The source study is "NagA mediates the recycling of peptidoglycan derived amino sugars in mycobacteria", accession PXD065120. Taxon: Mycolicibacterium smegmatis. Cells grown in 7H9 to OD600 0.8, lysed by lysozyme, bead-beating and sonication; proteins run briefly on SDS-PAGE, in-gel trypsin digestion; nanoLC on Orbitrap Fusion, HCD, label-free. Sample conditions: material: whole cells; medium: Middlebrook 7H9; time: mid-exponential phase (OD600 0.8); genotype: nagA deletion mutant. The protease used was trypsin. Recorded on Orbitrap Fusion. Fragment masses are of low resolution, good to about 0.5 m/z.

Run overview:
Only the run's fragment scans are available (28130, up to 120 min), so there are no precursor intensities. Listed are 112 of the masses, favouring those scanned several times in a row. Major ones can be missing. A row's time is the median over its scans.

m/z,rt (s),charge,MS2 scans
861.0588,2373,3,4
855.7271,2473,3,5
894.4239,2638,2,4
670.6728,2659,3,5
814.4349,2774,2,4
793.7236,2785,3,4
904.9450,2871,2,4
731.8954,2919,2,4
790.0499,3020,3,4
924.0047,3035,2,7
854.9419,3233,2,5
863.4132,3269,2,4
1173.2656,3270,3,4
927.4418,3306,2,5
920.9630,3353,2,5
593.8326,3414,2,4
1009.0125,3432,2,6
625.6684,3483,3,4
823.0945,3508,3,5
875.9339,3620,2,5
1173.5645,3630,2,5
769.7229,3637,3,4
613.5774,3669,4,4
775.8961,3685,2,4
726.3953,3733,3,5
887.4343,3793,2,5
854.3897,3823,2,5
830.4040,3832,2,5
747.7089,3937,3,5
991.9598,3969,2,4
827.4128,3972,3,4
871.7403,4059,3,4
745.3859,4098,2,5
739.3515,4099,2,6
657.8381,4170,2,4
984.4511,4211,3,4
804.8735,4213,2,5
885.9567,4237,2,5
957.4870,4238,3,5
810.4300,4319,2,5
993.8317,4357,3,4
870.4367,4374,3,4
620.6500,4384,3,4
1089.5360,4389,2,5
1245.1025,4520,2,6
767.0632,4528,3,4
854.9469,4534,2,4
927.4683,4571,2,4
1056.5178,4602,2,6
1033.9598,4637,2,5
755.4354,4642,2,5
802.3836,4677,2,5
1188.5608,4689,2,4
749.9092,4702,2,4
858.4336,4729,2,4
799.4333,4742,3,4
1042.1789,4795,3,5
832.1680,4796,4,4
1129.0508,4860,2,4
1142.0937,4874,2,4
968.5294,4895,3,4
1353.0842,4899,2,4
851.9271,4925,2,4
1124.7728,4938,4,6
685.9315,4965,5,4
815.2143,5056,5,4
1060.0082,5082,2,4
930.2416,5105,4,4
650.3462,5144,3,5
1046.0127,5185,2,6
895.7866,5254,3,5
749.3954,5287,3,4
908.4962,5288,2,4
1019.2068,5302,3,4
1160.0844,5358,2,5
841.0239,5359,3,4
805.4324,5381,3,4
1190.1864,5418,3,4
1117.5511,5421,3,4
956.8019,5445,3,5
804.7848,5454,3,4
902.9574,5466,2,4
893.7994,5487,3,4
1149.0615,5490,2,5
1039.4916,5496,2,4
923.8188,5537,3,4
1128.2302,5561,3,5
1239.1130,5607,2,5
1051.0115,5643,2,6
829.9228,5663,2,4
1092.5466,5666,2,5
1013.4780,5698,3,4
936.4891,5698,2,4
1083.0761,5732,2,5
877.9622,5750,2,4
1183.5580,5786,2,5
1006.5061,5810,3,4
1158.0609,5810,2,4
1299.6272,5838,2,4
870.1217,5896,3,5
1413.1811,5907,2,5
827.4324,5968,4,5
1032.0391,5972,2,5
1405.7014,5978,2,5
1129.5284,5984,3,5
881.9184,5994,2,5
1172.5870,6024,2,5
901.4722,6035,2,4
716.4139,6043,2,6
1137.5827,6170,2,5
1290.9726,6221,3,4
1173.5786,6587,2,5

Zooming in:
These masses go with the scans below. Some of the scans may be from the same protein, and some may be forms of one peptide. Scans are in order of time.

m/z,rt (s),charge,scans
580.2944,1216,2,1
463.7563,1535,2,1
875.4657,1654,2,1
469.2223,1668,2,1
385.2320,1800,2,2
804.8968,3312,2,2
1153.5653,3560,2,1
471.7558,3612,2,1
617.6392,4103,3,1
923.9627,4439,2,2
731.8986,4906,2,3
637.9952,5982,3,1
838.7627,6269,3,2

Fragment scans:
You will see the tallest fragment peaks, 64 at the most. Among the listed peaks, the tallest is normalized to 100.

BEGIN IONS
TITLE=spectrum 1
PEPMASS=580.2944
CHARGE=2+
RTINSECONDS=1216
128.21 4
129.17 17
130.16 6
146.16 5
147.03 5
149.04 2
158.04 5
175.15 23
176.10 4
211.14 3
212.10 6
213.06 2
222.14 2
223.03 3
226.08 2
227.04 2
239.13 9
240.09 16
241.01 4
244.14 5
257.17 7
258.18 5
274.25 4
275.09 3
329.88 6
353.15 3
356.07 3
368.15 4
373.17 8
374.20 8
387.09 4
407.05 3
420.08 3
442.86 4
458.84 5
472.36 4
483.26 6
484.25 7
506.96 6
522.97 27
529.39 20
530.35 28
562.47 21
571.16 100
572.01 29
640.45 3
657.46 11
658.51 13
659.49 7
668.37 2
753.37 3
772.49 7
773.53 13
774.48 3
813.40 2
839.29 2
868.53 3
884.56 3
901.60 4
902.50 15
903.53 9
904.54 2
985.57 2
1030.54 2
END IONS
Rank 1: DRDGQLAGATR
Certainty: 98%
Competing matches: none found
Source protein: Glucose-6-phosphate 1-dehydrogenase (zwf, A0QP90)
Matched peaks:
- y1+, 175.15
- y8+, 773.53
- y10++, 522.97
- b8+, 813.40
- b9+, 884.56
- b10+, 985.57
- y1-NH3+, 158.04
- b6-NH3+, 668.37
- a2+, 244.14
- parent-H2O++, 571.16
- y8+ isotope, 774.48

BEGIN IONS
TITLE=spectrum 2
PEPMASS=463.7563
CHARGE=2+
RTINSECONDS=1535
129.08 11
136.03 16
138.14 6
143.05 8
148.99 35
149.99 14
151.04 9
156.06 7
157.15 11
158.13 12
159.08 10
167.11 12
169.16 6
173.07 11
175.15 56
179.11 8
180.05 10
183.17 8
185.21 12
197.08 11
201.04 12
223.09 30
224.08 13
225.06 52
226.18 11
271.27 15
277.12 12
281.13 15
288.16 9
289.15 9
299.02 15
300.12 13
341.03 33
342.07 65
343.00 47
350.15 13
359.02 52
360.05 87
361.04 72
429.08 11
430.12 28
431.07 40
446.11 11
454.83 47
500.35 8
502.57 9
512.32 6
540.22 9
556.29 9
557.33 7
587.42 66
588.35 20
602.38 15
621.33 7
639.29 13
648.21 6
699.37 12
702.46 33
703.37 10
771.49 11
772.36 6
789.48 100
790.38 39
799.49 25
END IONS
Rank 1: HSDSLVLR
Certainty: 99%
Competing matches: none found
Source protein: amidase (MSMEI_2437, I7FBM2)
Matched peaks:
- y1+, 175.15
- y2+, 288.16
- y4+, 500.35
- y5+, 587.42
- y6+, 702.46
- y7+, 789.48
- b2+, 225.06
- b5+, 540.22
- b6+, 639.29
- y1-H2O+, 157.15
- y1-NH3+, 158.13
- y7-H2O+, 771.49
- b6-H2O+, 621.33
- a2+, 197.08
- a5+, 512.32
- parent-H2O++, 454.83
- y5+ isotope, 588.35
- y6+ isotope, 703.37
- y7+ isotope, 790.38

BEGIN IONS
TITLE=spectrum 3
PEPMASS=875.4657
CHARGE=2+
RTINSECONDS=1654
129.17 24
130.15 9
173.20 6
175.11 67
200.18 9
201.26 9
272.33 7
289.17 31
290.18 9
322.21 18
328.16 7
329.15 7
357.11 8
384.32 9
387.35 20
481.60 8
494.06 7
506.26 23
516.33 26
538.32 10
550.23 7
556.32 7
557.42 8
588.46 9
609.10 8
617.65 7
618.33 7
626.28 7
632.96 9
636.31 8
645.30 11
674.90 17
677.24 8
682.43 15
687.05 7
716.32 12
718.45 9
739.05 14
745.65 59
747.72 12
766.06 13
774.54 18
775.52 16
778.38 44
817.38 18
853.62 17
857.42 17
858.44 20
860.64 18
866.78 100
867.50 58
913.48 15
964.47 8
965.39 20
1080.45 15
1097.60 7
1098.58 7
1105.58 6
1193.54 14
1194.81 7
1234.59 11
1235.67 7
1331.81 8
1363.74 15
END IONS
Rank 1: VTGGSPHAIREEELVR
Certainty: 99%
Competing matches: none found
Source protein: MurNAc-LAA domain-containing protein (MSMEI_6744, I7FPF9)
Matched peaks:
- y1+, 175.11
- y3+, 387.35
- y4+, 516.33
- y5+, 645.30
- y6+, 774.54
- y10++, 626.28
- y11++, 674.90
- y12++, 718.45
- b2+, 201.26
- b7+, 636.31
- b11+, 1105.58
- b12+, 1234.59
- b13+, 1363.74
- b13++, 682.43
- b14++, 739.05
- y7-NH3+, 913.48
- y9-NH3+, 1097.60
- y11-NH3+, 1331.81
- b5-H2O+, 384.32
- b7-H2O+, 618.33
- a2+, 173.20
- parent-H2O++, 866.78
- b12+ isotope, 1235.67

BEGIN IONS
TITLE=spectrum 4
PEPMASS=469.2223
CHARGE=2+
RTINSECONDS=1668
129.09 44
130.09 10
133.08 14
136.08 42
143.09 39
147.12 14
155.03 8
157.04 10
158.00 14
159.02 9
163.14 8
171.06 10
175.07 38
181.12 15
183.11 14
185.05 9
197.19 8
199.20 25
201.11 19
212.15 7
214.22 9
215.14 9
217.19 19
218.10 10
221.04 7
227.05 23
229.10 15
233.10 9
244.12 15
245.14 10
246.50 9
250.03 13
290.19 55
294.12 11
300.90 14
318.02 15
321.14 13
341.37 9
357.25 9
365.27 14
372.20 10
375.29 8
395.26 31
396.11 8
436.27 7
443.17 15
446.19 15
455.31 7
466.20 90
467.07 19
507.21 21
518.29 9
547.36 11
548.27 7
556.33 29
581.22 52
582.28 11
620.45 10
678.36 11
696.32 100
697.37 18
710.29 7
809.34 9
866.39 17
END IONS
Rank 1: AGLDDAGYR
Certainty: 99%
Competing matches: none found
Source protein: Glucose-6-phosphate 1-dehydrogenase (zwf, A0QP90)
Matched peaks:
- y1+, 175.07
- y3+, 395.26
- y4+, 466.20
- y5+, 581.22
- y6+, 696.32
- y7+, 809.34
- y8+, 866.39
- b2+, 129.09
- b4+, 357.25
- y2-NH3+, 321.14
- a3+, 214.22
- imm. Y, 136.08
- y3+ isotope, 396.11
- y4+ isotope, 467.07
- y6+ isotope, 697.37

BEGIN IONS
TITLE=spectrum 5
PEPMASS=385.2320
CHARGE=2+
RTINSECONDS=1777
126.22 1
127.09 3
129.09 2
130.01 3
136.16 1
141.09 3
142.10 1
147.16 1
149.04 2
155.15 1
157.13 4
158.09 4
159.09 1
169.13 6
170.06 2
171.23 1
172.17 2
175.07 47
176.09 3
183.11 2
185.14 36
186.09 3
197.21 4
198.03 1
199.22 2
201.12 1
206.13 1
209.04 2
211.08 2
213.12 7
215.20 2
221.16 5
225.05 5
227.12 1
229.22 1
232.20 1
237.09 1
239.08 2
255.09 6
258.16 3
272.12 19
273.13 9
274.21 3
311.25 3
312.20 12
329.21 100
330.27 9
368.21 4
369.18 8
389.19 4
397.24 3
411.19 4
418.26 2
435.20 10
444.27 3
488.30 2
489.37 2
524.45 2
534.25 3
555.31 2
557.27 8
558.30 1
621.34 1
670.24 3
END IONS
Rank 1: VIIDPGR
Certainty: 90%
Competing matches: LVVEPGR 10%
More than one sequence is compatible with the scan.
Source protein: MurNAc-LAA domain-containing protein (MSMEI_6744, I7FPF9)
Matched peaks (best match):
- y1+, 175.07
- y3+, 329.21
- y4+, 444.27
- y5+, 557.27
- y6+, 670.24
- b2+, 213.12
- y1-H2O+, 157.13
- y1-NH3+, 158.09
- y3-H2O+, 311.25
- y3-NH3+, 312.20
- a2+, 185.14
- y5+ isotope, 558.30

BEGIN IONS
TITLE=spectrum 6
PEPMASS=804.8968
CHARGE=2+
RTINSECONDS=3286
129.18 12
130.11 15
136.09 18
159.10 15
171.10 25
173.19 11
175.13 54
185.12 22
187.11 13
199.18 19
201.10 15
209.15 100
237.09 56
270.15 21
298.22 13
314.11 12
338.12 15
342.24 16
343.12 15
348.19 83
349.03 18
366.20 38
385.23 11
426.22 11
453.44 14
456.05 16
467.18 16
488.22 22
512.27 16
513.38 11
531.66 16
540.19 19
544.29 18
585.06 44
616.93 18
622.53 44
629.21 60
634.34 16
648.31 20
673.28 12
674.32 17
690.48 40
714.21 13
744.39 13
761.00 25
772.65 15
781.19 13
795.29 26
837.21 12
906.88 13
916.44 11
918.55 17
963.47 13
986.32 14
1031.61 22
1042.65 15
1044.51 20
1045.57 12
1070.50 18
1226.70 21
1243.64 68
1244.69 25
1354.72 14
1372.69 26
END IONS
Rank 1: HVEPDLLDSDVVDR
Certainty: 99%
Competing matches: none found
Source protein: Glucose-6-phosphate 1-dehydrogenase (zwf, A0QP90)
Matched peaks:
- y1+, 175.13
- y4+, 488.22
- y6+, 690.48
- y8+, 918.55
- y9+, 1031.61
- y11+, 1243.64
- y11++, 622.53
- y12+, 1372.69
- b2+, 237.09
- b3+, 366.20
- b3-H2O+, 348.19
- a2+, 209.15
- a3+, 338.12
- b6-H2O+ or y6-NH3+, 673.28
- y11+ isotope, 1244.69

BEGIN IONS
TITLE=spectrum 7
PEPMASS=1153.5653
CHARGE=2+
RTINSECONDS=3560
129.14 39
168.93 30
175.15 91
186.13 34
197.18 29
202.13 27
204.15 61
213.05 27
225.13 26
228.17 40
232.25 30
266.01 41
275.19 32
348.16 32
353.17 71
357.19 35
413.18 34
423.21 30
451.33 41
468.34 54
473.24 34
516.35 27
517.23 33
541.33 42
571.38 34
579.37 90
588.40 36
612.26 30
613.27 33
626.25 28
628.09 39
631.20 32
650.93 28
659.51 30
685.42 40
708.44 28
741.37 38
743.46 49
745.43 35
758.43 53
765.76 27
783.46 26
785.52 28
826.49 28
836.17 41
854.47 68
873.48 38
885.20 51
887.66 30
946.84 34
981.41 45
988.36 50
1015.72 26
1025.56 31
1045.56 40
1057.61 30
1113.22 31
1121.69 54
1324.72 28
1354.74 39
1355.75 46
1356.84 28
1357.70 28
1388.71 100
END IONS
Rank 1: ILSHQFGAPM(ox)YGDDVATLQAR
Certainty: 99%
Competing matches: none found
Source protein: MurNAc-LAA domain-containing protein (MSMEI_6744, I7FPF9)
Matched peaks:
- y1+, 175.15
- y5+, 588.40
- y6+, 659.51
- y7+, 758.43
- y8+, 873.48
- y10+, 1045.56
- y12+, 1355.75
- b4+, 451.33
- b5+, 579.37
- b7+, 783.46
- b8+, 854.47
- y2-H2O+, 228.17
- b6-H2O+, 708.44
- a4+, 423.21
- a8+, 826.49
- y12+ isotope, 1356.84

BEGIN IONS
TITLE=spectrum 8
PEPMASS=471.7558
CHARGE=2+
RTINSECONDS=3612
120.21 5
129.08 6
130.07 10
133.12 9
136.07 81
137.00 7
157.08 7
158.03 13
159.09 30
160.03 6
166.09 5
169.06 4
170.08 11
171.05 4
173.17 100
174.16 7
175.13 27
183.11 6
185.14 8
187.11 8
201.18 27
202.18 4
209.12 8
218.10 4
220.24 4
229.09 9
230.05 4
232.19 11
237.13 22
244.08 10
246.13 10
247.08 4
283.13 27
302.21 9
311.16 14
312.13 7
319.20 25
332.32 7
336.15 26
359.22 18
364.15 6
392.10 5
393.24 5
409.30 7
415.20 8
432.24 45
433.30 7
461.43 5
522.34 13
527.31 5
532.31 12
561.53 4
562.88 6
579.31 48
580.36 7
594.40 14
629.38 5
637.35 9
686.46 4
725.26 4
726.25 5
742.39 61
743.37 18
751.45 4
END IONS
Rank 1: SLYFLGSR
Certainty: 99%
Competing matches: none found
Source protein: MurNAc-LAA domain-containing protein (MSMEI_6744, I7FPF9)
Matched peaks:
- y1+, 175.13
- y3+, 319.20
- y4+, 432.24
- y5+, 579.31
- y6+, 742.39
- b2+, 201.18
- b3+, 364.15
- y1-H2O+, 157.08
- y1-NH3+, 158.03
- y2-H2O+, 244.08
- y3-NH3+, 302.21
- y4-NH3+, 415.20
- b2-H2O+, 183.11
- a2+, 173.17
- a3+, 336.15
- imm. F, 120.21
- imm. Y, 136.07
- y4+ isotope, 433.30
- y5+ isotope, 580.36
- y6+ isotope, 743.37

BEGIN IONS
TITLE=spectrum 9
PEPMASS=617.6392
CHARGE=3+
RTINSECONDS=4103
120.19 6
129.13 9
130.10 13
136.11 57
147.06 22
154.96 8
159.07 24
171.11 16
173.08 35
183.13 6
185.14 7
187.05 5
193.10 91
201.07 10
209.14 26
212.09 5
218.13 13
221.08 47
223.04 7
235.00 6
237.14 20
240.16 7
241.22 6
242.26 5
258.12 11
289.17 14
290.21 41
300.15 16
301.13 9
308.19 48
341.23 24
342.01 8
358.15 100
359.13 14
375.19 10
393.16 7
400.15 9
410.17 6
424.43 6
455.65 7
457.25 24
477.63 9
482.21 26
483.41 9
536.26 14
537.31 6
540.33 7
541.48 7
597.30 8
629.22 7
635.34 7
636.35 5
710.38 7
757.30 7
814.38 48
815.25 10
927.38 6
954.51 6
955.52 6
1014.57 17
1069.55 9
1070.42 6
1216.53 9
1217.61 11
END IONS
Rank 1: HVALDVFDDELDHAVR
Certainty: 99%
Competing matches: none found
Source protein: MurNAc-LAA domain-containing protein (MSMEI_6744, I7FPF9)
Matched peaks:
- y3++, 173.08
- y4+, 482.21
- y5+, 597.30
- y6+, 710.38
- y8+, 954.51
- y9+, 1069.55
- y10+, 1216.53
- b2+, 237.14
- b3+, 308.19
- b3++, 154.96
- b5+, 536.26
- b6+, 635.34
- b3-H2O+, 290.21
- a2+, 209.14
- y8++ or y12+++, 477.63
- imm. F, 120.19
- y4+ isotope, 483.41
- b5+ isotope, 537.31
- y9+ isotope, 1070.42

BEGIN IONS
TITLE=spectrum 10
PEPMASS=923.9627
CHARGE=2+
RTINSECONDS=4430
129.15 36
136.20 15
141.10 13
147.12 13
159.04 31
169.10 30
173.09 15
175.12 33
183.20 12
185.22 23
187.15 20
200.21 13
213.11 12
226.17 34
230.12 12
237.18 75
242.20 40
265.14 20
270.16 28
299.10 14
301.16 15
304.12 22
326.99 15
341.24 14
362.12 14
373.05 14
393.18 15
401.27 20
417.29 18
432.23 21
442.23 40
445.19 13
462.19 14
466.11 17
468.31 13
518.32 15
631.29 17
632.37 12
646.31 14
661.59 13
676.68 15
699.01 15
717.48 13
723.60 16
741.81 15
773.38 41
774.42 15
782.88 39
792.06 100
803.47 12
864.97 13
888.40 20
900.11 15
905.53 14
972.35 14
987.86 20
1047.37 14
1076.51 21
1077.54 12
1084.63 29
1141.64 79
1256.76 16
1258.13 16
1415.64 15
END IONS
Rank 1: TYPAGTDGPVDAATLIER
Certainty: 99%
Competing matches: none found
Source protein: Glucose-6-phosphate 1-dehydrogenase (zwf, A0QP90)
Matched peaks:
- y1+, 175.12
- y2+, 304.12
- y3+, 417.29
- y5+, 631.29
- y7+, 773.38
- y8+, 888.40
- y10+, 1084.63
- y11+, 1141.64
- y12+, 1256.76
- y16++, 792.06
- b2+, 265.14
- b3+, 362.12
- y16-H2O++, 782.88
- a2+, 237.18
- a5+, 462.19
- imm. Y, 136.20
- y7+ isotope, 774.42

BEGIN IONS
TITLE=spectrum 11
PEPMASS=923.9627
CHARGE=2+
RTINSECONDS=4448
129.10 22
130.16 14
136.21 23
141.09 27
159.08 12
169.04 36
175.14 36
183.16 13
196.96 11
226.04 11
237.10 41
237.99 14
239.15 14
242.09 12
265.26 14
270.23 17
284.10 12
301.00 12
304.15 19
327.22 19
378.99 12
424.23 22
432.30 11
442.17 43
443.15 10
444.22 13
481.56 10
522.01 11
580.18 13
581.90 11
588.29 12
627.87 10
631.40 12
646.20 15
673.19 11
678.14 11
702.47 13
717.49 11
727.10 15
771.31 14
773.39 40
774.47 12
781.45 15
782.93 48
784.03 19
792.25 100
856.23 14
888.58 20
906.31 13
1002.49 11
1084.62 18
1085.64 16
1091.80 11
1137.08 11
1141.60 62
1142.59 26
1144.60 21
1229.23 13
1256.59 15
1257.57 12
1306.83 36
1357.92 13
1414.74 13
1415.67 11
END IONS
The same precursor as scan 10 and at about the same time. The peaks in common include that scan's y2+, y5+, y7+, y8+, y10+, y11+, y12+ and y16++.
Rank 1: TYPAGTDGPVDAATLIER
Certainty: 99%
Competing matches: none found
Source protein: Glucose-6-phosphate 1-dehydrogenase (zwf, A0QP90)
Matched peaks:
- y1+, 175.14
- y2+, 304.15
- y5+, 631.40
- y6+, 702.47
- y7+, 773.39
- y8+, 888.58
- y10+, 1084.62
- y11+, 1141.60
- y12+, 1256.59
- y14+, 1414.74
- y16++, 792.25
- b2+, 265.26
- y16-H2O++, 782.93
- a2+, 237.10
- imm. Y, 136.21
- y7+ isotope, 774.47
- y10+ isotope, 1085.64
- y11+ isotope, 1142.59
- y12+ isotope, 1257.57
- y14+ isotope, 1415.67

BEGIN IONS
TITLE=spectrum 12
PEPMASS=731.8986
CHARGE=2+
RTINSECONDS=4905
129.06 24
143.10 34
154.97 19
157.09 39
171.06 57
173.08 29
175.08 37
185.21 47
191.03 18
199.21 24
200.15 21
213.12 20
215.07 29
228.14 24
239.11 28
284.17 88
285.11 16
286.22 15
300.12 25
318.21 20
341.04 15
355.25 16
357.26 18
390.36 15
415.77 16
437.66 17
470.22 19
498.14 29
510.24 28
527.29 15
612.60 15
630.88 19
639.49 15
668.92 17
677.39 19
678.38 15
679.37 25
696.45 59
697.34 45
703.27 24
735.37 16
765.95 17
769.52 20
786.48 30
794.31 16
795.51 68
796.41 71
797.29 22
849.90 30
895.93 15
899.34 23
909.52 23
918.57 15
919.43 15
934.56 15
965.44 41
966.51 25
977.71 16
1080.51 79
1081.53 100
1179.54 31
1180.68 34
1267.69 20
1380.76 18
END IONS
Rank 1: GLLVDGIVGEATYR
Certainty: 99%
Competing matches: none found
Source protein: MurNAc-LAA domain-containing protein (MSMEI_6744, I7FPF9)
Matched peaks:
- y1+, 175.08
- y4+, 510.24
- y6+, 696.45
- y7+, 795.51
- y9+, 965.44
- y10+, 1080.51
- y11+, 1179.54
- y13++, 703.27
- b2+, 171.06
- b3+, 284.17
- b5+, 498.14
- y1-H2O+, 157.09
- y6-NH3+, 679.37
- a2+, 143.10
- a4+, 355.25
- a5+, 470.22
- a6+, 527.29
- y9+ isotope, 966.51

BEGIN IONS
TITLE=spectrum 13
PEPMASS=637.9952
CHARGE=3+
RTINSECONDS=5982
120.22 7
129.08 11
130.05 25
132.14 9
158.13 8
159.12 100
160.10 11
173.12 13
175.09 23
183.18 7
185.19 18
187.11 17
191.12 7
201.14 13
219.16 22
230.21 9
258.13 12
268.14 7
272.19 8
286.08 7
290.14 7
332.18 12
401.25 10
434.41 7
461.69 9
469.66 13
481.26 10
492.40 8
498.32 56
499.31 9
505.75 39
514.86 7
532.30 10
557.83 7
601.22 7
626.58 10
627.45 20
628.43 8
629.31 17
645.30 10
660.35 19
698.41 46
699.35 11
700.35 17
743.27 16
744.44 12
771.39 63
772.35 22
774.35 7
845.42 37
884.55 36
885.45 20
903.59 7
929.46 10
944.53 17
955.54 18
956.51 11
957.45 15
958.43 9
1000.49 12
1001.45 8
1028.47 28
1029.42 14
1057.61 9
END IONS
Rank 1: RDEVEAAWAWAEPILR
Certainty: 99%
Competing matches: none found
Source protein: Glucose-6-phosphate 1-dehydrogenase (zwf, A0QP90)
Matched peaks:
- y1+, 175.09
- y3+, 401.25
- y4+, 498.32
- y5+, 627.45
- y6+, 698.41
- y7+, 884.55
- y8+, 955.54
- b2+, 272.19
- b5+, 629.31
- b6+, 700.35
- b7+, 771.39
- b8+, 957.45
- b9+, 1028.47
- b9++, 514.86
- y1-NH3+, 158.13
- b9-H2O++, 505.75
- a1+, 129.08
- a5+, 601.22
- b3++ or y3++, 201.14
- imm. W, 159.12
- y4+ isotope, 499.31
- y5+ isotope, 628.43
- y6+ isotope, 699.35
- b7+ isotope, 772.35
- y7+ isotope, 885.45
- y8+ isotope, 956.51
- b8+ isotope, 958.43
- b9+ isotope, 1029.42

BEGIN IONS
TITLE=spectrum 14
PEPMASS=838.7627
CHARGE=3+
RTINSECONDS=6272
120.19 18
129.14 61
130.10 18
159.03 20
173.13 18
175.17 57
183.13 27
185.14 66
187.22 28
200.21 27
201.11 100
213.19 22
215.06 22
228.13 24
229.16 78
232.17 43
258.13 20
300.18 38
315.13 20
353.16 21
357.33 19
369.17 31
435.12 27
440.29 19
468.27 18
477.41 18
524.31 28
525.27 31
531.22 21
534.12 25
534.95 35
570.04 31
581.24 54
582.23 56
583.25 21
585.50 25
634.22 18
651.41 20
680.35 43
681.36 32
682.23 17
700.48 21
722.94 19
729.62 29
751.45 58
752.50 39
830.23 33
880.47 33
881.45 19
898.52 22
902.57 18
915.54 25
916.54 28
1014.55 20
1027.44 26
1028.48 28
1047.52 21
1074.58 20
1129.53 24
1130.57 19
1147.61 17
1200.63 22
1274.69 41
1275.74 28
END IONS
Rank 1: DLASAQQINEAVGAVFAEHQIFR
Certainty: 90%
Competing matches: none found
Source protein: Glucose-6-phosphate 1-dehydrogenase (zwf, A0QP90)
Matched peaks:
- y1+, 175.17
- y3+, 435.12
- y5+, 700.48
- y8+, 1047.52
- y8++, 524.31
- y11+, 1274.69
- y13++, 722.94
- y14+++, 525.27
- b2+, 229.16
- b3+, 300.18
- y9-NH3+, 1129.53
- b4-H2O+, 369.17
- b5-H2O+, 440.29
- a2+, 201.11
- imm. F, 120.19
- y9-NH3+ isotope, 1130.57
- y11+ isotope, 1275.74

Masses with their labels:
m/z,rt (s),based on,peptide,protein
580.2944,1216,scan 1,DRDGQLAGATR,zwf
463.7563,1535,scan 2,HSDSLVLR,amidase (I7FBM2)
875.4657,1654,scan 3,VTGGSPHAIREEELVR,MurNAc-LAA domain-containing protein (I7FPF9)
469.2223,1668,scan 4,AGLDDAGYR,zwf
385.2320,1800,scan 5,VIIDPGR,MurNAc-LAA domain-containing protein (I7FPF9)
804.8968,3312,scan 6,HVEPDLLDSDVVDR,zwf
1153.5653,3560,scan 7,ILSHQFGAPM(ox)YGDDVATLQAR,MurNAc-LAA domain-containing protein (I7FPF9)
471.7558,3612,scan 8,SLYFLGSR,MurNAc-LAA domain-containing protein (I7FPF9)
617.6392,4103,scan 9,HVALDVFDDELDHAVR,MurNAc-LAA domain-containing protein (I7FPF9)
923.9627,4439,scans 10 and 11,TYPAGTDGPVDAATLIER,zwf
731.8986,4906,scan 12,GLLVDGIVGEATYR,MurNAc-LAA domain-containing protein (I7FPF9)
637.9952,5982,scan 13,RDEVEAAWAWAEPILR,zwf
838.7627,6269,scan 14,DLASAQQINEAVGAVFAEHQIFR,zwf

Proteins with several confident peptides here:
- Scans 1, 4, 6, 10, 11, 13 and 14: 6 peptides of Glucose-6-phosphate 1-dehydrogenase (zwf, A0QP90). These scans cover residues 35-45, 52-60, 70-83, 159-181, 442-457 and 468-485 of its 495 residues.
- Scans 3, 5, 7, 8, 9 and 12: 6 peptides of MurNAc-LAA domain-containing protein (MSMEI_6744, I7FPF9). These scans cover residues 48-63, 70-83, 96-116, 161-184 and 195-201 of its 406 residues.